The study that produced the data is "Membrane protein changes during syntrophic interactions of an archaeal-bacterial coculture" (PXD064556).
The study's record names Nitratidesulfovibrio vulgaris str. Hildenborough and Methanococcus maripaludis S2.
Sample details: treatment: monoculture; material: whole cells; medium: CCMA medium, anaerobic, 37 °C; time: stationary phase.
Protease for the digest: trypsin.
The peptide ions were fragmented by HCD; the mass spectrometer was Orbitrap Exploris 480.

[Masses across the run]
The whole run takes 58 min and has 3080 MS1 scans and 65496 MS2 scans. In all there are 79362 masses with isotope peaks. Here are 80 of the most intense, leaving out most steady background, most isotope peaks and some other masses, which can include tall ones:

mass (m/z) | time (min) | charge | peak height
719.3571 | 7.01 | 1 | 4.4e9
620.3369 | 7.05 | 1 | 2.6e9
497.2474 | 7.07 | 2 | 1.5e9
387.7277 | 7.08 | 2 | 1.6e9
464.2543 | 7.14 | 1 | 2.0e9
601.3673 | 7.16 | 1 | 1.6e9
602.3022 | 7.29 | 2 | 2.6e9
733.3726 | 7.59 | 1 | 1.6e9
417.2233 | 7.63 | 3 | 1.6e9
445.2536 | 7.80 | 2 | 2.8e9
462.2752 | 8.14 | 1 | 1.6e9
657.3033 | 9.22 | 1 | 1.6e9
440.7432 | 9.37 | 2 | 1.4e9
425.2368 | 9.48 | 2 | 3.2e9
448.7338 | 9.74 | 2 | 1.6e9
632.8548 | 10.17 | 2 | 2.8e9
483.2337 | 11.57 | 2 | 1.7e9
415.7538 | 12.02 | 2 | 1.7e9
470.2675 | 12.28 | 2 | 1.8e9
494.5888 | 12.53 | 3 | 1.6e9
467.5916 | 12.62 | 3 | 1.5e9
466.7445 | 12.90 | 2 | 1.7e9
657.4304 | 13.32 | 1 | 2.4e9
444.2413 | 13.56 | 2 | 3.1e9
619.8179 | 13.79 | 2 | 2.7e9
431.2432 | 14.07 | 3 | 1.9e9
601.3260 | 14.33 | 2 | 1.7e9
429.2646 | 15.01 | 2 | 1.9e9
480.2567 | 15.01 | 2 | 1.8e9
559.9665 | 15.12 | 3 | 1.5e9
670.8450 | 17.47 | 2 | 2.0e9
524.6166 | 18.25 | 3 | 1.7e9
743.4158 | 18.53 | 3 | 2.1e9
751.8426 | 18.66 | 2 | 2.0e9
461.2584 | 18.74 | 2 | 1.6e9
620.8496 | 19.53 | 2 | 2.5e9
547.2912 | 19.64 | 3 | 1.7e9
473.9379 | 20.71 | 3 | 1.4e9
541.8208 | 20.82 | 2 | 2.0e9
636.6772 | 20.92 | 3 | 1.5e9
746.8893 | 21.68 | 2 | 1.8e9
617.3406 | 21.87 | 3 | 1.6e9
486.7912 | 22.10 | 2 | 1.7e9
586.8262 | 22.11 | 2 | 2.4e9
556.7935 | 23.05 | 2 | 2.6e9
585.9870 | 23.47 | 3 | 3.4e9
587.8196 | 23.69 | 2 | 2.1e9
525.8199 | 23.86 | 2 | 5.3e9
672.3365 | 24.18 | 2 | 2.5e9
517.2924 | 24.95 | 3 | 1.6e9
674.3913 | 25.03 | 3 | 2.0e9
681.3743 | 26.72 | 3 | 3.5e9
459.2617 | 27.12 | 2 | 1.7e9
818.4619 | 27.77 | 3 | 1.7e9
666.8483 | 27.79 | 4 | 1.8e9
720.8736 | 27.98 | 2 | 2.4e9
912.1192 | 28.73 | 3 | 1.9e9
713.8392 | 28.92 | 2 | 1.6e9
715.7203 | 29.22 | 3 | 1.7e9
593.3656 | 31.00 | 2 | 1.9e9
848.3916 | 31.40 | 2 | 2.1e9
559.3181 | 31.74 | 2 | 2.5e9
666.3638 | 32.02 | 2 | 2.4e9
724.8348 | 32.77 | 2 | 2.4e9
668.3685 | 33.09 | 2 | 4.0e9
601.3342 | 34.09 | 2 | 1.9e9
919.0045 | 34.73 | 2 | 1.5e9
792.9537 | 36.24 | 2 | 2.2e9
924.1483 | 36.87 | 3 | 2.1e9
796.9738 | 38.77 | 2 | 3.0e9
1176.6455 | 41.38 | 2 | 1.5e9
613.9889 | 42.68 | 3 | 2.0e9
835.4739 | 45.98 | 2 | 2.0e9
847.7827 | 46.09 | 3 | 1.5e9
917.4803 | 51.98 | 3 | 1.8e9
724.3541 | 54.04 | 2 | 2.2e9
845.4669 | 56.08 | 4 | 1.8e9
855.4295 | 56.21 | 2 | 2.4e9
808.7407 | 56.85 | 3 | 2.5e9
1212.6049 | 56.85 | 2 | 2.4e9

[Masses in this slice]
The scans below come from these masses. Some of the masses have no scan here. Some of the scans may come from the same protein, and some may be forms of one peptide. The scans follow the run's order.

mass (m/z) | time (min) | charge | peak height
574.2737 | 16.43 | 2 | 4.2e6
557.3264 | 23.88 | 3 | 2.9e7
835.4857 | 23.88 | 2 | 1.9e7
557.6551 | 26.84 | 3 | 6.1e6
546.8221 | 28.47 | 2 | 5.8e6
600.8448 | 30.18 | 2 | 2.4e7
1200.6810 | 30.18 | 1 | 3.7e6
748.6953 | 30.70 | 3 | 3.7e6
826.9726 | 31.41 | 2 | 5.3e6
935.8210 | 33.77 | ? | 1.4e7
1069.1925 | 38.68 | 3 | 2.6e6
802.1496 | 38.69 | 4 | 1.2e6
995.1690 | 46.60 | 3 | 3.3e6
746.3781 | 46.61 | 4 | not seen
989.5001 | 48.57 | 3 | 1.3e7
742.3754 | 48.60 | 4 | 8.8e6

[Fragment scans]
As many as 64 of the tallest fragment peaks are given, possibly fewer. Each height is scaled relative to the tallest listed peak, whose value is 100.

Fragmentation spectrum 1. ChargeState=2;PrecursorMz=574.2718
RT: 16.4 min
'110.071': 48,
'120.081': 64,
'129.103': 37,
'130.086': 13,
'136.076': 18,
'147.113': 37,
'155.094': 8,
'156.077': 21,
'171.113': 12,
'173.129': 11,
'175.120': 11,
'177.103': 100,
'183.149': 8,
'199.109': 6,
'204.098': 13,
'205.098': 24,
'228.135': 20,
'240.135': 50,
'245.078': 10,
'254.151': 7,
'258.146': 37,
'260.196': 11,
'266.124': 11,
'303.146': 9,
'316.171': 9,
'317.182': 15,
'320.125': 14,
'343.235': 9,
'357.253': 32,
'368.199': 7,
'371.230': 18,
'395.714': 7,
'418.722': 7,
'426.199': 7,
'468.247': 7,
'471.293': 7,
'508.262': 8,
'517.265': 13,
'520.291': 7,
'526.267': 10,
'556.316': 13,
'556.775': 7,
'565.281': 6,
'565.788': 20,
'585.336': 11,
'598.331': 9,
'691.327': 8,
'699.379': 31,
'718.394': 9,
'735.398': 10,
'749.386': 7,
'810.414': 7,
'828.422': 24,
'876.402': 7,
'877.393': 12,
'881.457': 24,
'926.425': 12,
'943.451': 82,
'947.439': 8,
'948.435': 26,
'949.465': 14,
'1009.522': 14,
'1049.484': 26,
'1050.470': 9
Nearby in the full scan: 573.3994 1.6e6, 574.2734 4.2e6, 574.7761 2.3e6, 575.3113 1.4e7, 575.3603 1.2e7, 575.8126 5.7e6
Ion assignments: y1 = 147.113, y2 = 260.196, y3 = 357.253, y4 = 471.293, y5 = 585.336, y6 = 699.379, y7 = 828.422, y8 = 943.451, b2 = 205.098, b3 = 320.125, y1-H2O = 129.103, y1-NH3 = 130.086, y7-H2O = 810.414, y8-NH3 = 926.425, a2 = 177.103, int(DE) = 245.078, imm(F) = 120.081
Candidate: GFDENNNPIK
Confidence: near certain, 99%
Alternative assignments: -
Source protein: Phosphoribosylformylglycinamidine synthase subunit PurL (purL, Q6M0T9)

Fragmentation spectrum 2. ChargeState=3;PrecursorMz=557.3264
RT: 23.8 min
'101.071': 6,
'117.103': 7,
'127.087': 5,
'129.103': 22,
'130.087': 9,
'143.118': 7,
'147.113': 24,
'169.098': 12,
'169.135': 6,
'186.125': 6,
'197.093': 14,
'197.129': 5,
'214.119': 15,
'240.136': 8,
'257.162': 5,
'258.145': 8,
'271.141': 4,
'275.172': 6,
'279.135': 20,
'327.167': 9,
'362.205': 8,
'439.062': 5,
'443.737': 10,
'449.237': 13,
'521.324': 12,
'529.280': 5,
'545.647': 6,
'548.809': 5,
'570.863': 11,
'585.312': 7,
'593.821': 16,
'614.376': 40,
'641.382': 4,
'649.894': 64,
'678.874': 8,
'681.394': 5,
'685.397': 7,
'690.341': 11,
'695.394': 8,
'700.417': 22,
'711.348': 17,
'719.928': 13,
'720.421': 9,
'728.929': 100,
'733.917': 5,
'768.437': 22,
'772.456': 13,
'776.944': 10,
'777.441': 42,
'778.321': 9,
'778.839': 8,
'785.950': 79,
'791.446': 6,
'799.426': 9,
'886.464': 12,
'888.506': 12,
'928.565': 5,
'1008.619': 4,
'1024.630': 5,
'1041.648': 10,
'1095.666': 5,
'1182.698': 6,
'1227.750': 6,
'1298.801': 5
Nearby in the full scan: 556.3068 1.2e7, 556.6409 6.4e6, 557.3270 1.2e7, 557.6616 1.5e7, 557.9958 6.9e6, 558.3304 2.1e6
Ion assignments: y1 = 147.113, y2 = 275.172, y3 = 362.205, y4 = 449.237, y7 = 772.456, y8 = 928.565, y9 = 1041.648, y9 2+ = 521.324, y10 2+ = 570.863, y11 = 1227.750, y11 2+ = 614.376, y12 2+ = 649.894, y13 2+ = 700.417, y14 2+ = 728.929, y15 2+ = 785.950, b2 = 214.119, b3 = 271.141, y1-H2O = 129.103, y1-NH3 = 130.087, y2-H2O = 257.162, y2-NH3 = 258.145, y12-NH3 2+ = 641.382, y14-H2O 2+ = 719.928, y14-NH3 2+ = 720.421, y15-H2O 2+ = 776.944, y15-NH3 2+ = 777.441, b2-NH3 = 197.093, a2 = 186.125, imm(Q) = 101.071
Candidate: VNGTASVIRPLLSSQK
Confidence: near certain, 99%
Alternative assignments: -
Source protein: Phosphoribosylformylglycinamidine synthase subunit PurL (purL, Q6M0T9)

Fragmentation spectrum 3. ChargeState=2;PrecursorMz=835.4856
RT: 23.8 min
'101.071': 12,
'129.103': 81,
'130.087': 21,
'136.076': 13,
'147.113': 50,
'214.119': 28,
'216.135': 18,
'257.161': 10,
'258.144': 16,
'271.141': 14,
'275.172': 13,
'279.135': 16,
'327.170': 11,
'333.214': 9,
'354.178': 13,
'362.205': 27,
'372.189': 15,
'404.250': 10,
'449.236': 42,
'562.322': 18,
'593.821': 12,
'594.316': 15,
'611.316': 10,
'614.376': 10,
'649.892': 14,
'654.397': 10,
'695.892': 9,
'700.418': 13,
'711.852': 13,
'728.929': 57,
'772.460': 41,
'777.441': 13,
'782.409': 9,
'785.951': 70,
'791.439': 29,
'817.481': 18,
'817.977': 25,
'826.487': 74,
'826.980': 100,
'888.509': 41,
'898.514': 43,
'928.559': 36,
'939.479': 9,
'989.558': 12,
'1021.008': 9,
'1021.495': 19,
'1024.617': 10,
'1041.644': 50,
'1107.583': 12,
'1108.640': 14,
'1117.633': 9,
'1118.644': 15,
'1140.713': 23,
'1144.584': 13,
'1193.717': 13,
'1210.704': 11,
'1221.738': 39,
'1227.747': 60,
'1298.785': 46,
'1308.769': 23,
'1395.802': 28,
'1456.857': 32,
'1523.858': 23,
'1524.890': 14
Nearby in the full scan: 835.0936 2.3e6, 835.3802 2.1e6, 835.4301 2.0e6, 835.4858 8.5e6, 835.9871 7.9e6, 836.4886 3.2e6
Same neutral mass as scan 2, at another charge and at about the same time. Recurring here: scan 2's y8, y9, y11, y11 2+, y12 2+, y13 2+, y14 2+ and y15 2+.
Ion assignments: y1 = 147.113, y2 = 275.172, y3 = 362.205, y4 = 449.236, y5 = 562.322, y7 = 772.460, y8 = 928.559, y9 = 1041.644, y10 = 1140.713, y11 = 1227.747, y11 2+ = 614.376, y12 = 1298.785, y12 2+ = 649.892, y13 2+ = 700.418, y14 = 1456.857, y14 2+ = 728.929, y15 2+ = 785.951, b2 = 214.119, b3 = 271.141, b4 = 372.189, b9 = 898.514, b12 = 1221.738, b13 = 1308.769, b14 = 1395.802, b15 = 1523.858, y1-H2O = 129.103, y1-NH3 = 130.087, y2-H2O = 257.161, y2-NH3 = 258.144, y9-NH3 = 1024.617, y15-NH3 2+ = 777.441, b4-H2O = 354.178, b7-H2O = 611.316, precursor-H2O 2+ = 826.487, precursor-NH3 2+ = 826.980, imm(Q) = 101.071
Candidate: VNGTASVIRPLLSSQK
Confidence: near certain, 99%
Alternative assignments: -
Source protein: Phosphoribosylformylglycinamidine synthase subunit PurL (purL, Q6M0T9)

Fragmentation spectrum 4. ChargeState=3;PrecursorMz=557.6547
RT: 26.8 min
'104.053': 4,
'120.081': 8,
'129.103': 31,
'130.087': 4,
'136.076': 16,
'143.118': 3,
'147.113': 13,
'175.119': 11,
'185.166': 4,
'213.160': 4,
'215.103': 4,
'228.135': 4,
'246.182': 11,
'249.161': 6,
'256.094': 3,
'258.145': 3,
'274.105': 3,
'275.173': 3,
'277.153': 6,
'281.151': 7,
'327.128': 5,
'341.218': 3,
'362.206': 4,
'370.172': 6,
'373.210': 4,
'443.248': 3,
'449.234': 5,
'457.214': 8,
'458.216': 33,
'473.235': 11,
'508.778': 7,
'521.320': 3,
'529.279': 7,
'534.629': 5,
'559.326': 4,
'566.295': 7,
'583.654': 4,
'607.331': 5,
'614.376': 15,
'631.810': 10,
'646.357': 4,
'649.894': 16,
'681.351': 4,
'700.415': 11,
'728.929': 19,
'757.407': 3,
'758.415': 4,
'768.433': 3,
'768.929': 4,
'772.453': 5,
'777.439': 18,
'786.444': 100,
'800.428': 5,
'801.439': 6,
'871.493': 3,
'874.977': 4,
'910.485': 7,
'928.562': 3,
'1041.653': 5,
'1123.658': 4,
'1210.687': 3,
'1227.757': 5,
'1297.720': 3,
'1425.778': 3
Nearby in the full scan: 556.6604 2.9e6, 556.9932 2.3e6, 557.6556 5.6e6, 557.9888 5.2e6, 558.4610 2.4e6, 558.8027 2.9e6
Against scan 2, the neutral mass is about 0.98 Da heavier. Recurring here: that scan's y8, y9, y9 2+, y11, y11 2+, y12 2+, y13 2+ and y14 2+. Moved by the same mass, divided by the ion's charge: that scan's b2 to 215.103, y15 2+ to 786.444.
Ion assignments: y1 = 147.113, y2 = 275.173, y3 = 362.206, y4 = 449.234, y7 = 772.453, y8 = 928.562, y9 = 1041.653, y9 2+ = 521.320, y11 = 1227.757, y11 2+ = 614.376, y12 2+ = 649.894, y13 2+ = 700.415, y14 2+ = 728.929, y15 2+ = 786.444, b2 = 215.103, y1-H2O = 129.103, y1-NH3 = 130.087, y2-NH3 = 258.145, y15-H2O 2+ = 777.439, int(VI-CO) = 185.166, int(VI) = 213.160, int(N[Deamidated]GT-H2O) = 256.094, int(N[Deamidated]GT) = 274.105
Candidate: VN[Deamidated]GTASVIRPLLSSQK
Confidence: near certain, 99%
Alternative assignments: -
Source protein: Phosphoribosylformylglycinamidine synthase subunit PurL (purL, Q6M0T9)

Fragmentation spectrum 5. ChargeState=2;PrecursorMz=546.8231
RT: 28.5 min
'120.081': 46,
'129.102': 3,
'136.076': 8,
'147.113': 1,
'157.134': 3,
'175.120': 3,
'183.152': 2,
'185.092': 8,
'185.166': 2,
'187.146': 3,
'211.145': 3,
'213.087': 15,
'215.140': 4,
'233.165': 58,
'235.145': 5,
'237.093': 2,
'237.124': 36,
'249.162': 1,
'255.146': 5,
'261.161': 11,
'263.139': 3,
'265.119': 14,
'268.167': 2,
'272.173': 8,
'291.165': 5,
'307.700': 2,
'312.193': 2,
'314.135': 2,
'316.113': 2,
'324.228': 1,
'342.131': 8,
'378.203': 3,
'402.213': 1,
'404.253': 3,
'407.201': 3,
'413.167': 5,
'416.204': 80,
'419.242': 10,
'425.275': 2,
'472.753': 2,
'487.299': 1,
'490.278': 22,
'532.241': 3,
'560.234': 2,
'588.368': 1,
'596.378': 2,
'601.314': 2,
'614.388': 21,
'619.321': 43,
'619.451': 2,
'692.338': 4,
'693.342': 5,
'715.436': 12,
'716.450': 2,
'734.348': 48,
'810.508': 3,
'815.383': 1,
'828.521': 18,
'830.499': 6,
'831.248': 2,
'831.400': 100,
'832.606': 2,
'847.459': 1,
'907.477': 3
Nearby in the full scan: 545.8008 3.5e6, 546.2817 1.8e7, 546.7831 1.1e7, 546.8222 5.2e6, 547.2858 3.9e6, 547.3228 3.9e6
Ion assignments: y1 = 147.113, y3 = 291.165, y4 = 404.253, y6 = 614.388, y6 2+ = 307.700, y7 = 715.436, y8 = 828.521, b2 = 265.119, b3 = 378.203, y1-H2O = 129.102, y6-H2O = 596.378, y8-H2O = 810.508, a2 = 237.124, imm(Y) = 136.076
Candidate: TYLTPLISGK
Confidence: near certain, 99%
Alternative assignments: -
Source protein: Phosphoribosylformylglycinamidine synthase subunit PurL (purL, Q6M0T9)
Likely interfering peptide: FLPDEAFPR (2+), giving y1 = 175.120, b2 = 261.161, y2 = 272.173, y3 = 419.242, y4 = 490.278, y5 = 619.321, y6 = 734.348, y7 = 831.400

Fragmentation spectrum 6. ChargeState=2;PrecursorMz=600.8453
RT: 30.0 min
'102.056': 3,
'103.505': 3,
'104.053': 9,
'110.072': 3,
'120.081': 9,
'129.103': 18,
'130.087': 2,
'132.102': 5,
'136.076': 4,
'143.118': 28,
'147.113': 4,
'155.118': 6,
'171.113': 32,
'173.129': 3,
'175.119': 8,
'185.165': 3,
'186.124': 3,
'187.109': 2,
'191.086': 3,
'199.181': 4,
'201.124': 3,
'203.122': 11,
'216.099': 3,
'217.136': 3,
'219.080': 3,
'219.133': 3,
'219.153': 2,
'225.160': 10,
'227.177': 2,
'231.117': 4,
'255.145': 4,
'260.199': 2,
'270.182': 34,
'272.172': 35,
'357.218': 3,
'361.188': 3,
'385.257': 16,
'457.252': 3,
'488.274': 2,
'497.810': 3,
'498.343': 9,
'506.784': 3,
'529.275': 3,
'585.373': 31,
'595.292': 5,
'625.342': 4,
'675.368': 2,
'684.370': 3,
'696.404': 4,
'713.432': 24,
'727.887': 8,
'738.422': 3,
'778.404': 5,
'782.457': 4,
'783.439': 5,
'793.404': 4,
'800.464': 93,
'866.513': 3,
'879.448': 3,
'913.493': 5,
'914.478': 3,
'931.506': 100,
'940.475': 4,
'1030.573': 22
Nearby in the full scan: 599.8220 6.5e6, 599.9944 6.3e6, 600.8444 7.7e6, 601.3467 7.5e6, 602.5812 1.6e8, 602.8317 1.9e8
Ion assignments: y1 = 175.119, y2 = 272.172, y3 = 385.257, y4 = 498.343, y5 = 585.373, y6 = 713.432, y6 2+ = 357.218, y7 = 800.464, y8 = 931.506, y9 = 1030.573, b2 = 171.113, b3 = 270.182, y2-NH3 = 255.145, y6-NH3 = 696.404, y7-H2O = 782.457, y7-NH3 = 783.439, y8-H2O = 913.493, y8-NH3 = 914.478, y8-H2O 2+ = 457.252, y9-H2O 2+ = 506.784, a2 = 143.118, int(SL-CO) = 173.129, int(MS-CO) = 191.086, int(LL-CO) = 199.181, int(SL) = 201.124, int(VM-CO) = 203.122, int(SQ) = 216.099, int(MS) = 219.080, int(LL) = 227.177, int(VM) = 231.117, imm(M) = 104.053
Candidate: GLVMSQSLLPR
Confidence: near certain, 99%
Alternative assignments: -
Source protein: Phosphoribosylformylglycinamidine synthase subunit PurL (purL, Q6M0T9)

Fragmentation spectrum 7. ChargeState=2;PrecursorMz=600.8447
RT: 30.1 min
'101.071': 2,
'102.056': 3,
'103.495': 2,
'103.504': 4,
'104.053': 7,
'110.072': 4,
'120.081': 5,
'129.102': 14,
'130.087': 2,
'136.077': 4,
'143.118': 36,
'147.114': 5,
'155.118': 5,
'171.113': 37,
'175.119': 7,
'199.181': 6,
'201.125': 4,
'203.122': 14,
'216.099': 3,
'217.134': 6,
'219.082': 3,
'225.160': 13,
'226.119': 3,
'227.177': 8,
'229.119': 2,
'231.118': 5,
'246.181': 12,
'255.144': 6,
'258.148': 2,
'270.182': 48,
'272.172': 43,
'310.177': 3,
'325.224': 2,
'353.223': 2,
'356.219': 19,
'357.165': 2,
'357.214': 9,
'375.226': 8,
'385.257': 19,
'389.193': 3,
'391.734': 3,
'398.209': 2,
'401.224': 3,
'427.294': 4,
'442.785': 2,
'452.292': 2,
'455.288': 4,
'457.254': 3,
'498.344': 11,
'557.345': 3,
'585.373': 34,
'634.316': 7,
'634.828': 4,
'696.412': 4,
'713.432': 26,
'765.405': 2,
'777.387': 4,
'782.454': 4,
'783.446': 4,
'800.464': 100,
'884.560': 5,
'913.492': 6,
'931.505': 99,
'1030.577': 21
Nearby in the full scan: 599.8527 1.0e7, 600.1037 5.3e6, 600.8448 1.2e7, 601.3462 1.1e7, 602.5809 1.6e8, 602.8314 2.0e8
The same precursor as scan 6 and at about the same time. Recurring here: scan 6's y2, y3, y4, y5, y6, y7, y8 and y9.
Ion assignments: y1 = 175.119, y2 = 272.172, y3 = 385.257, y4 = 498.344, y5 = 585.373, y6 = 713.432, y7 = 800.464, y8 = 931.505, y9 = 1030.577, b2 = 171.113, b3 = 270.182, b4 = 401.224, y2-NH3 = 255.144, y6-NH3 = 696.412, y7-H2O = 782.454, y7-H2O 2+ = 391.734, y8-H2O = 913.492, y8-H2O 2+ = 457.254, a2 = 143.118, int(LL-CO) = 199.181, int(SL) = 201.125, int(VM-CO) = 203.122, int(SQ) = 216.099, int(MS) = 219.082, int(LL) = 227.177, int(VM) = 231.118, imm(Q) = 101.071, imm(M) = 104.053
Candidate: GLVMSQSLLPR
Confidence: near certain, 99%
Alternative assignments: -
Source protein: Phosphoribosylformylglycinamidine synthase subunit PurL (purL, Q6M0T9)

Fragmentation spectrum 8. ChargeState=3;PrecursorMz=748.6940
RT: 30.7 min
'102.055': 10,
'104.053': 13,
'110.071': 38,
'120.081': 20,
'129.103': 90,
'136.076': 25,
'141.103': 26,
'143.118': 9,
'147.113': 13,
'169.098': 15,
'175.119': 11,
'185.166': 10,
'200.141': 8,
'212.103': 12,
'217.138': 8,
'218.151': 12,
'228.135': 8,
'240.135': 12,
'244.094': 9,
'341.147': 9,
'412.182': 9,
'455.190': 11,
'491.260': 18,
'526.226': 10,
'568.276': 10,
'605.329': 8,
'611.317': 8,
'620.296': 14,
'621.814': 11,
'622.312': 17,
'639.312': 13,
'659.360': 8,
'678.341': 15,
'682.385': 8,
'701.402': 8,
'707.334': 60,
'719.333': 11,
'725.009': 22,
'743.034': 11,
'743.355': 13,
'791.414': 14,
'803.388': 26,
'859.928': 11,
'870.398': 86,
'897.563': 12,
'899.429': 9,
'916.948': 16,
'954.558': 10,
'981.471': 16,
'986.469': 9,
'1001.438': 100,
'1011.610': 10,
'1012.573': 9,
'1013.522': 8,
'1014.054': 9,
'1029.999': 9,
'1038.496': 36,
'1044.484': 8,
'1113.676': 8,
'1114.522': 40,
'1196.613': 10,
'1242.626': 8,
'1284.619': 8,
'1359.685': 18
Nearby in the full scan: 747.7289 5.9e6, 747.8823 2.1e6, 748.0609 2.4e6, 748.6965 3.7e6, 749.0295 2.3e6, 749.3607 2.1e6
Ion assignments: y1 = 175.119, y4 = 491.260, y5 = 620.296, y6 = 707.334, y7 = 870.398, y8 = 1001.438, y9 = 1114.522, y10 = 1242.626, y10 2+ = 621.814, y13 2+ = 803.388, y14 2+ = 859.928, y15 2+ = 916.948, y16 2+ = 981.471, y17 2+ = 1038.496, y18 3+ = 725.009, b2 = 169.098, b4 = 412.182, b5 = 526.226, b6 = 639.312, a2 = 141.103, a6 = 611.317, int(NI-CO) = 200.141, int(PN) = 212.103, int(NI) = 228.135, int(NE) = 244.094, int(PNE) = 341.147, int(PNEN) = 455.190, int(PNENI) = 568.276, imm(E) = 102.055, imm(M) = 104.053, imm(F) = 120.081, imm(Y) = 136.076, y10 2+ iso1 = 622.312
Candidate: APNENISFEKIMYSETQSR
Confidence: near certain, 99%
Alternative assignments: -
Source protein: Phosphoribosylformylglycinamidine synthase subunit PurL (purL, Q6M0T9)

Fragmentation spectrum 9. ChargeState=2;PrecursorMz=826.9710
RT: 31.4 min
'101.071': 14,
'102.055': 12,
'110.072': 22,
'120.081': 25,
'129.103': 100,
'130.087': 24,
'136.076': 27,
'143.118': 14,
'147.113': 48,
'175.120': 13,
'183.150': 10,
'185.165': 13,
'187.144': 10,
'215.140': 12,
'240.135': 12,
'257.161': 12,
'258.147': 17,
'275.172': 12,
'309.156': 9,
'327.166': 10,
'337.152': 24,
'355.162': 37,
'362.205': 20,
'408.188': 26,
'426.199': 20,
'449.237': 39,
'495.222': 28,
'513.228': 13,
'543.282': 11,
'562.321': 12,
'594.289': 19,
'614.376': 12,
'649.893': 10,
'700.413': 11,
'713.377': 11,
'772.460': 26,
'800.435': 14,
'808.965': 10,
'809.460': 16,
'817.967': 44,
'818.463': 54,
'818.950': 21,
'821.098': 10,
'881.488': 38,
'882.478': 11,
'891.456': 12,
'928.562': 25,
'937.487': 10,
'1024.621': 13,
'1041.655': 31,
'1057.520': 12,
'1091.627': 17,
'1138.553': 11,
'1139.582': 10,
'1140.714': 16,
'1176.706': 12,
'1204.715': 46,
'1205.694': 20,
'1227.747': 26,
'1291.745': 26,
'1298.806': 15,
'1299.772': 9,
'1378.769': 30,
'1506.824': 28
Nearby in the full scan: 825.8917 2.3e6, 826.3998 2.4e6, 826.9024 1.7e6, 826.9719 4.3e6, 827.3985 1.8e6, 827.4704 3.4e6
Against scan 3, the neutral mass is about 17.03 Da lighter. Shared peaks include that scan's y7, y8, y9, y10, y11, y11 2+, y12 2+ and y13 2+. Shifted by that mass: that scan's b4 to 355.162, b9 to 881.488, b12 to 1204.715, b13 to 1291.745, b14 to 1378.769.
Ion assignments: y1 = 147.113, y2 = 275.172, y3 = 362.205, y4 = 449.237, y5 = 562.321, y7 = 772.460, y8 = 928.562, y9 = 1041.655, y10 = 1140.714, y11 = 1227.747, y11 2+ = 614.376, y12 2+ = 649.893, y13 2+ = 700.413, b4 = 355.162, b5 = 426.199, b6 = 513.228, b9 = 881.488, b11 = 1091.627, b12 = 1204.715, b13 = 1291.745, b14 = 1378.769, b15 = 1506.824, y1-H2O = 129.103, y1-NH3 = 130.087, y2-H2O = 257.161, y2-NH3 = 258.147, y9-NH3 = 1024.621, b4-H2O = 337.152, b5-H2O = 408.188, b6-H2O = 495.222, b7-H2O = 594.289, a4 = 327.166, a12 = 1176.706, precursor-H2O 2+ = 817.967, precursor-NH3 2+ = 818.463, imm(Q) = 101.071
Candidate: VN[Ammonia-loss]GTASVIRPLLSSQK
Confidence: likely, 70%
Alternative assignments: -
Source protein: Phosphoribosylformylglycinamidine synthase subunit PurL (purL, Q6M0T9), if the peptide is right

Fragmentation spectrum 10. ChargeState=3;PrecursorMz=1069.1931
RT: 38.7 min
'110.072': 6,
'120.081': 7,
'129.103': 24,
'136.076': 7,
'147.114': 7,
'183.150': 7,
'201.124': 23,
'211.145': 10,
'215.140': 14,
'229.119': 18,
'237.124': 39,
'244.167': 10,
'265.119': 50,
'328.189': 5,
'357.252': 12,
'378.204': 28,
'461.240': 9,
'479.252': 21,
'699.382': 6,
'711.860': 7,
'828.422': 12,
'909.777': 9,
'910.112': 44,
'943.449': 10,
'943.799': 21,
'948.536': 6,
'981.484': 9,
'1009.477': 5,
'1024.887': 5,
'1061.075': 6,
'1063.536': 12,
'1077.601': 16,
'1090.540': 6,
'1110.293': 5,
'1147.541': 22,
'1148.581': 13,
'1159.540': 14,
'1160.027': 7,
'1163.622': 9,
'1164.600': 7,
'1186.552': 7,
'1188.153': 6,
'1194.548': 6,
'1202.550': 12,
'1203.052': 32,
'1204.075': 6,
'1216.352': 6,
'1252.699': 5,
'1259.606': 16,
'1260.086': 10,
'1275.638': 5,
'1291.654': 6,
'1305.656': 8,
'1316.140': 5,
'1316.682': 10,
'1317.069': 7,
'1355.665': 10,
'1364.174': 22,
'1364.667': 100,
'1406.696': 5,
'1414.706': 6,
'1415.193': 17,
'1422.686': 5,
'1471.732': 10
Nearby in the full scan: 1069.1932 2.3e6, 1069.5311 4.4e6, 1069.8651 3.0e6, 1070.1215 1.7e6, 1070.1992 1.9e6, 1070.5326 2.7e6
Compared with scan 1, the neutral mass is about 2058.03 Da heavier. Shared peaks include that scan's y1, y3, y6, y7 and y8.
Ion assignments: y1 = 147.114, y3 = 357.252, y6 = 699.382, y7 = 828.422, y8 = 943.449, y10 = 1147.541, y11 = 1275.638, y12 = 1422.686, y12 2+ = 711.860, y21 2+ = 1202.550, y24 2+ = 1364.174, y25 2+ = 1414.706, b2 = 265.119, b3 = 378.204, b4 = 479.252, y1-H2O = 129.103, y24-NH3 2+ = 1355.665, b4-H2O = 461.240, a2 = 237.124, imm(F) = 120.081, imm(Y) = 136.076, y21 2+ iso1 = 1203.052
Candidate: TYLTPLISGKDSMFNDFKGFDENNNPIK
Confidence: very likely, 90%
Alternative assignments: -
Source protein: Phosphoribosylformylglycinamidine synthase subunit PurL (purL, Q6M0T9)

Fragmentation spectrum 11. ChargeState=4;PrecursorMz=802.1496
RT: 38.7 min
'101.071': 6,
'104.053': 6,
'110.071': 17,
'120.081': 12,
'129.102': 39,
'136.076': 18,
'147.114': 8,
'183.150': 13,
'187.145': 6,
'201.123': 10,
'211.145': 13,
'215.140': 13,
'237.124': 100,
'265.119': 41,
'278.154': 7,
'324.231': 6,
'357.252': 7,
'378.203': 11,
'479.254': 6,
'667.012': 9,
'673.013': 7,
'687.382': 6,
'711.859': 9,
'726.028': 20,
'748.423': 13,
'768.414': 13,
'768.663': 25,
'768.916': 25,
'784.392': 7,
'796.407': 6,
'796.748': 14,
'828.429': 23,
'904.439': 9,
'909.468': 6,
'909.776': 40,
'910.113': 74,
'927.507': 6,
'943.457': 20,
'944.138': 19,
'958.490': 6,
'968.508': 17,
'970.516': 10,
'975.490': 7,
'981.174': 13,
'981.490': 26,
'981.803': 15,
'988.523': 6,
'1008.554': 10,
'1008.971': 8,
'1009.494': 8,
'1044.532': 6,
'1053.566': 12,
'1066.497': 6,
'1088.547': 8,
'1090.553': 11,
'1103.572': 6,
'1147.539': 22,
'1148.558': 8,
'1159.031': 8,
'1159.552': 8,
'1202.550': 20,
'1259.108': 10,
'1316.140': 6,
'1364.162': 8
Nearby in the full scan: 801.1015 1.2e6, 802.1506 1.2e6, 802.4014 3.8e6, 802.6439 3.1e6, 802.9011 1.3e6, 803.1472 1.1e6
Same neutral mass as scan 10, at another charge and at about the same time. The peaks in common include scan 10's y1, y3, y7, y8, y10, y12 2+, y21 2+ and y24 2+.
Ion assignments: y1 = 147.114, y3 = 357.252, y7 = 828.429, y8 = 943.457, y10 = 1147.539, y12 2+ = 711.859, y17 2+ = 1008.971, y18 2+ = 1066.497, y20 2+ = 1159.031, y21 2+ = 1202.550, y22 2+ = 1259.108, y24 2+ = 1364.162, y24 3+ = 909.776, y26 3+ = 981.174, b2 = 265.119, b3 = 378.203, b4 = 479.254, y1-H2O = 129.102, a2 = 237.124, int(PLI) = 324.231, imm(M) = 104.053, imm(F) = 120.081, imm(Y) = 136.076, y24 3+ iso1 = 910.113
Candidate: TYLTPLISGKDSMFNDFKGFDENNNPIK
Confidence: very likely, 90%
Alternative assignments: -
Source protein: Phosphoribosylformylglycinamidine synthase subunit PurL (purL, Q6M0T9)

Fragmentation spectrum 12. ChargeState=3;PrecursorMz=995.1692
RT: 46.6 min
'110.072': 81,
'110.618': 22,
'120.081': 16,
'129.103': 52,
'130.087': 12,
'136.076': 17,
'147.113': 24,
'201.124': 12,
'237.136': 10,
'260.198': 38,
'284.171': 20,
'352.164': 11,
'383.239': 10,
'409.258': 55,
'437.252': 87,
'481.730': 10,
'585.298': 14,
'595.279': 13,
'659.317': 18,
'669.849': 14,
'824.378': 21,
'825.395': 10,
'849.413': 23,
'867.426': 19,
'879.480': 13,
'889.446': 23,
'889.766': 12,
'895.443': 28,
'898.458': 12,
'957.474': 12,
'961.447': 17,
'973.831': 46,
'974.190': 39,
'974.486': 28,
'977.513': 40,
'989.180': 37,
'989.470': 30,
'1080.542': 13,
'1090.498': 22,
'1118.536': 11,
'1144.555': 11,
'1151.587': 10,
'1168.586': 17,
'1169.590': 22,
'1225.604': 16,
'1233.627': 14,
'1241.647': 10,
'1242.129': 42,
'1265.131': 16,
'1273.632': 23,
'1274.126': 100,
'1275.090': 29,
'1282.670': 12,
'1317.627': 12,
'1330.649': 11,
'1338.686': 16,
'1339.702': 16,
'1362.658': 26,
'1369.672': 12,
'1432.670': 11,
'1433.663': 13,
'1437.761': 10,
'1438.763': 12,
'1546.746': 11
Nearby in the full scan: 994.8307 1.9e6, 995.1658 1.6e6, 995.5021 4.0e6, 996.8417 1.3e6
Ion assignments: y1 = 147.113, y2 = 260.198, y7 = 824.378, y8 = 961.447, y9 = 1090.498, y11 = 1317.627, y11 2+ = 659.317, y23 2+ = 1273.632, b2 = 201.124, b4 = 437.252, b8 = 879.480, b11 = 1168.586, b13 = 1338.686, b13 2+ = 669.849, b14 = 1437.761, y1-H2O = 129.103, y1-NH3 = 130.087, a4 = 409.258, imm(H) = 110.072, b11 iso1 = 1169.590, y23 2+ iso1 = 1274.126, b14 iso1 = 1438.763
Candidate: ISVHPTLMMSALGVIDNIEHTNSM[Oxidation]DLK at M+1
Confidence: very likely, 85%
Alternative assignments: -
Source protein: Phosphoribosylformylglycinamidine synthase subunit PurL (purL, Q6M0T9)

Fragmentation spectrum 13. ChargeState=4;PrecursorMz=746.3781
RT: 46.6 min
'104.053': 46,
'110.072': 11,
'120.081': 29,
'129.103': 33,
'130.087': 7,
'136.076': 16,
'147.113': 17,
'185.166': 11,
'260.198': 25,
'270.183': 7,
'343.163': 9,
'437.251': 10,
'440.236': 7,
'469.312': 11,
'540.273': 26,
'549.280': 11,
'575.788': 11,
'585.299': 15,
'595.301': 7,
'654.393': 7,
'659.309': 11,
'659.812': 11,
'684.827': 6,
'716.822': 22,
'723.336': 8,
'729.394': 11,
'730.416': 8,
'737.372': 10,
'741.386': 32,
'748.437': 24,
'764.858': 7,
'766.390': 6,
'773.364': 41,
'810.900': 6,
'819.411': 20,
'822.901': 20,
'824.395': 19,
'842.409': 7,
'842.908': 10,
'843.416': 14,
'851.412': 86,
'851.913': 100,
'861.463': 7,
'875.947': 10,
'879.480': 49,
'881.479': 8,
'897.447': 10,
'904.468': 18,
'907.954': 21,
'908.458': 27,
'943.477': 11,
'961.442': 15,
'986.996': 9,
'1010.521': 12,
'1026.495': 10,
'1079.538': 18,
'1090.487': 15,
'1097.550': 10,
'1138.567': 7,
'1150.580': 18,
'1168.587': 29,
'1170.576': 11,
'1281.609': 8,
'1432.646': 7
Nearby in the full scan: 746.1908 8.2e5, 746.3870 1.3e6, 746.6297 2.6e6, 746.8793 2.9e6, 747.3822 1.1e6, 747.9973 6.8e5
Ion assignments: y1 = 147.113, y2 = 260.198, y6 = 723.336, y8 = 961.442, y9 = 1090.487, y11 2+ = 659.309, y12 = 1432.646, y12 2+ = 716.822, y13 2+ = 773.364, y14 2+ = 822.901, y15 2+ = 851.412, y16 2+ = 907.954, y17 2+ = 943.477, y18 2+ = 986.996, b4 = 437.251, b7 = 748.437, b8 = 879.480, b9 = 1010.521, b10 = 1097.550, b10 2+ = 549.280, b11 = 1168.587, y1-H2O = 129.103, y1-NH3 = 130.087, y8-CH4SO = 897.447, y9-CH4SO = 1026.495, y12-CH4SO 2+ = 684.827, y13-NH3 2+ = 764.858, y15-CH4SO 2+ = 819.411, y15-H2O 2+ = 842.409, y15-NH3 2+ = 842.908, b8-H2O = 861.463, b10-H2O = 1079.538, b10-H2O 2+ = 540.273, b11-H2O = 1150.580, b11-H2O 2+ = 575.788, int(LGV) = 270.183, int(IDN) = 343.163, imm(M) = 104.053, imm(H) = 110.072, y11 2+ iso1 = 659.812, y15-NH3 2+ iso1 = 843.416, y15 2+ iso1 = 851.913, y16 2+ iso1 = 908.458
Candidate: ISVHPTLMMSALGVIDNIEHTNSM[Oxidation]DLK
Confidence: near certain, 99%
Alternative assignments: -
Source protein: Phosphoribosylformylglycinamidine synthase subunit PurL (purL, Q6M0T9)

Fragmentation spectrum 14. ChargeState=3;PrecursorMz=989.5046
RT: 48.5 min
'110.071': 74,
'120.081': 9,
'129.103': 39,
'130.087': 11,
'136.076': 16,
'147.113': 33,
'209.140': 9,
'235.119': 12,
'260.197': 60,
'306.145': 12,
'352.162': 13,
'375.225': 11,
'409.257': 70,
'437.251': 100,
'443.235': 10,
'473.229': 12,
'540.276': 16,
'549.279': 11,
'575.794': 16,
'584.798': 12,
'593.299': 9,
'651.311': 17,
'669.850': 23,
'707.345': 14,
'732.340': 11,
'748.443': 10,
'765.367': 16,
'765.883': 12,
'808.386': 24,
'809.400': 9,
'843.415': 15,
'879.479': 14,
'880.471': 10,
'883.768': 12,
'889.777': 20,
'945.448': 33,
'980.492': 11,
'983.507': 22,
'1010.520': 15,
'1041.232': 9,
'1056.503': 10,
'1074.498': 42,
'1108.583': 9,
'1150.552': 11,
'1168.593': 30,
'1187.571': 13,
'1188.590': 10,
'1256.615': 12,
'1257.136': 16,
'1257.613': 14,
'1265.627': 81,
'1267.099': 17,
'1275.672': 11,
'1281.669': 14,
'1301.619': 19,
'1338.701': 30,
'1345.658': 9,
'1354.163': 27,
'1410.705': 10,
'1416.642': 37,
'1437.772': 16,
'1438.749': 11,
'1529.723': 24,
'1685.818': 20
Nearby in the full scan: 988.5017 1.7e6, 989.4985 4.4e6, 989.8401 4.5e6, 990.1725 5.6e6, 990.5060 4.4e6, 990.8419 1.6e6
Relative to scan 13, the neutral mass is about 15.99 Da lighter. Recurring here: that scan's b4, b7, b8, b9, b10 2+, b11, y1 and y2. Shifted by that mass, divided by the ion's charge: that scan's y6 to 707.345, y8 to 945.448, y9 to 1074.498, y11 2+ to 651.311, y12 to 1416.642.
Ion assignments: y1 = 147.113, y2 = 260.197, y3 = 375.225, y5 = 593.299, y6 = 707.345, y7 = 808.386, y8 = 945.448, y8 2+ = 473.229, y9 = 1074.498, y10 = 1187.571, y11 = 1301.619, y11 2+ = 651.311, y12 = 1416.642, y13 = 1529.723, y13 2+ = 765.367, y15 = 1685.818, y15 2+ = 843.415, y23 2+ = 1265.627, y24 3+ = 889.777, b4 = 437.251, b7 = 748.443, b8 = 879.479, b9 = 1010.520, b10 2+ = 549.279, b11 = 1168.593, b11 2+ = 584.798, b12 = 1281.669, b13 = 1338.701, b13 2+ = 669.850, b14 = 1437.772, b25 2+ = 1354.163, b26 2+ = 1410.705, y1-H2O = 129.103, y1-NH3 = 130.087, y23-H2O 2+ = 1256.615, b10-H2O 2+ = 540.276, b11-H2O 2+ = 575.794, b25-NH3 2+ = 1345.658, a4 = 409.257, precursor-H2O 3+ = 983.507, int(HP) = 235.119, int(PTLM) = 443.235, imm(H) = 110.071
Candidate: ISVHPTLMMSALGVIDNIEHTNSMDLK
Confidence: near certain, 99%
Alternative assignments: -
Source protein: Phosphoribosylformylglycinamidine synthase subunit PurL (purL, Q6M0T9)

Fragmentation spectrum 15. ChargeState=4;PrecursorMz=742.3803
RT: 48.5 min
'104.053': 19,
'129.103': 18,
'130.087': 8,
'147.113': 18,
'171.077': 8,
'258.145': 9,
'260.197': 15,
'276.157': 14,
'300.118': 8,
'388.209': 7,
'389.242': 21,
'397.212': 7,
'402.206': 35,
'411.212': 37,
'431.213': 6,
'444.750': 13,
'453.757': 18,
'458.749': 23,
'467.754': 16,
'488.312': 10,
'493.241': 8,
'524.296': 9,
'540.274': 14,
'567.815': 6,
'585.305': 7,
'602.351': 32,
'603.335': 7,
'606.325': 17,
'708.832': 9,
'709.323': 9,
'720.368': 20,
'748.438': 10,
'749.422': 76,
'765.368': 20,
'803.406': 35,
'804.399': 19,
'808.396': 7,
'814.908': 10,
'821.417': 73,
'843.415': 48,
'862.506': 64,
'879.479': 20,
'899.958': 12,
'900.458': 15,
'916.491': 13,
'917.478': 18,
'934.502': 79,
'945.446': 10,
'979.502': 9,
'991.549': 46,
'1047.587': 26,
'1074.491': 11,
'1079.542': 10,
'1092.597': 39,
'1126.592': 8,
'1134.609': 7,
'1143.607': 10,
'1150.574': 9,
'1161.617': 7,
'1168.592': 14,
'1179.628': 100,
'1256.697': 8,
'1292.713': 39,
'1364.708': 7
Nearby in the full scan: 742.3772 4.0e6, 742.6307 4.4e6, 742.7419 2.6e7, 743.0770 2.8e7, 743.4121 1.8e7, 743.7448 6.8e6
The same neutral mass as scan 14, at another charge and at about the same time. The peaks in common include scan 14's b11, y1, y2, y7, y8, y9, y13 2+ and y15 2+.
Ion assignments: y1 = 147.113, y2 = 260.197, y7 = 808.396, y8 = 945.446, y9 = 1074.491, y12 2+ = 708.832, y13 2+ = 765.368, y14 2+ = 814.908, y15 2+ = 843.415, y16 2+ = 899.958, b7 = 748.438, b8 = 879.479, b11 = 1168.592, b20 3+ = 720.368, y1-H2O = 129.103, y1-NH3 = 130.087, b10-H2O = 1079.542, b10-H2O 2+ = 540.274, b11-H2O = 1150.574, imm(M) = 104.053, y16 2+ iso1 = 900.458
Candidate: ISVHPTLMMSALGVIDNIEHTNSMDLK
Confidence: very likely, 90%
Alternative assignments: -
Source protein: Phosphoribosylformylglycinamidine synthase subunit PurL (purL, Q6M0T9)
Likely interfering peptide: SGKGYLNTLISTELFNVLEK (3+), giving y2 = 276.157, y3 = 389.242, y4 = 488.312, b5 = 493.241, y5 = 602.351, b6 = 606.325, y6 = 749.422, b8 = 821.417, y7 = 862.506, b9 = 934.502, y8 = 991.549, b10 = 1047.587, y9 = 1092.597, y10 = 1179.628, y11 = 1292.713, b13 = 1364.708

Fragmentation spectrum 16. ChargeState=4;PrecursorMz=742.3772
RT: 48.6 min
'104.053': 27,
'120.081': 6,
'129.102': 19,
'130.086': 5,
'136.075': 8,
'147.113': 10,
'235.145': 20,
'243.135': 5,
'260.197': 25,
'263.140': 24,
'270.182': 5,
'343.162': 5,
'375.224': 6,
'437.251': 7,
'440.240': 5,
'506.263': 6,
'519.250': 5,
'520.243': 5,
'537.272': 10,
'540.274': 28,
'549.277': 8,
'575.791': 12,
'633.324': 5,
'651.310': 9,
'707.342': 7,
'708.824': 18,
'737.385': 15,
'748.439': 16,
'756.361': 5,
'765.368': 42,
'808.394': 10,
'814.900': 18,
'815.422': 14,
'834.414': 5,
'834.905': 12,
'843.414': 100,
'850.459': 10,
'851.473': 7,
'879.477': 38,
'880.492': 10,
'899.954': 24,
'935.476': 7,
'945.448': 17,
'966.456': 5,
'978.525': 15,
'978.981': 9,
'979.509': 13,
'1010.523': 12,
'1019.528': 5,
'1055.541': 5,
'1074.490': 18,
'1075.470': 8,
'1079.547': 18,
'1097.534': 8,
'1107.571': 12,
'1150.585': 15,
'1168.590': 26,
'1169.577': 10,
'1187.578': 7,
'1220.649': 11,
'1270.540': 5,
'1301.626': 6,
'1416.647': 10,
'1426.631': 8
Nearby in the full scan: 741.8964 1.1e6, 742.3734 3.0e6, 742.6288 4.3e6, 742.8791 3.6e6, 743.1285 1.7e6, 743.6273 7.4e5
The same neutral mass as scan 14, at another charge and at about the same time. The peaks in common include that scan's y8, y9, y10, y11, y11 2+, y12, y13 2+ and y15 2+.
Ion assignments: y1 = 147.113, y2 = 260.197, y3 = 375.224, y4 = 506.263, y6 = 707.342, y7 = 808.394, y8 = 945.448, y9 = 1074.490, y10 = 1187.578, y11 = 1301.626, y11 2+ = 651.310, y12 = 1416.647, y12 2+ = 708.824, y13 2+ = 765.368, y14 2+ = 814.900, y15 2+ = 843.414, y16 2+ = 899.954, y17 2+ = 935.476, y18 2+ = 978.981, b4 = 437.251, b7 = 748.439, b8 = 879.477, b8 2+ = 440.240, b9 = 1010.523, b10 2+ = 549.277, b11 = 1168.590, y1-H2O = 129.102, y1-NH3 = 130.086, y10-H2O = 1169.577, y13-H2O 2+ = 756.361, y15-H2O 2+ = 834.414, y15-NH3 2+ = 834.905, b10-H2O = 1079.547, b10-H2O 2+ = 540.274, b11-H2O = 1150.585, b11-H2O 2+ = 575.791, int(IE) = 243.135, int(LGV) = 270.182, int(IDN) = 343.162, imm(M) = 104.053
Candidate: ISVHPTLMMSALGVIDNIEHTNSMDLK
Confidence: near certain, 99%
Alternative assignments: -
Source protein: Phosphoribosylformylglycinamidine synthase subunit PurL (purL, Q6M0T9)
Likely interfering peptide: YVIEGALSIKDQF (2+), giving b2 = 263.140, b6 = 633.324, y6 = 737.385, y9 = 978.525, y10 = 1107.571, y11 = 1220.649

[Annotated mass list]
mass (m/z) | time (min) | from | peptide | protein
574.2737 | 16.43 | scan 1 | GFDENNNPIK | purL
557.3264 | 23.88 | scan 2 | VNGTASVIRPLLSSQK | purL
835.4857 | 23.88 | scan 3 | VNGTASVIRPLLSSQK | purL
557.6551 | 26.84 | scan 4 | VN[Deamidated]GTASVIRPLLSSQK | purL
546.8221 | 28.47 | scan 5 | TYLTPLISGK | purL
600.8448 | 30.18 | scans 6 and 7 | GLVMSQSLLPR | purL
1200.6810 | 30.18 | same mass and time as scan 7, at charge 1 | GLVMSQSLLPR | purL
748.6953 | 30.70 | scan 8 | APNENISFEKIMYSETQSR | purL
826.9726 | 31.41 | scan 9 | VN[Ammonia-loss]GTASVIRPLLSSQK (uncertain) | purL, if the peptide is right
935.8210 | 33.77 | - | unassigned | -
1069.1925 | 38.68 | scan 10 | TYLTPLISGKDSMFNDFKGFDENNNPIK | purL
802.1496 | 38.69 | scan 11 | TYLTPLISGKDSMFNDFKGFDENNNPIK | purL
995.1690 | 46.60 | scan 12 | ISVHPTLMMSALGVIDNIEHTNSM[Oxidation]DLK at M+1 | purL
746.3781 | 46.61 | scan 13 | ISVHPTLMMSALGVIDNIEHTNSM[Oxidation]DLK | purL
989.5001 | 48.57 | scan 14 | ISVHPTLMMSALGVIDNIEHTNSMDLK | purL
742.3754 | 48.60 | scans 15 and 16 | ISVHPTLMMSALGVIDNIEHTNSMDLK | purL

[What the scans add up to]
- Scans 1, 2, 3, 4, 5, 6, 7, 8, 10, 11, 12, 13, 14, 15 and 16: 7 peptides of Phosphoribosylformylglycinamidine synthase subunit PurL (purL, Q6M0T9). These scans cover residues 677-703, 767-821 and 910-928 of its 989 residues. Scan 9 may belong here too.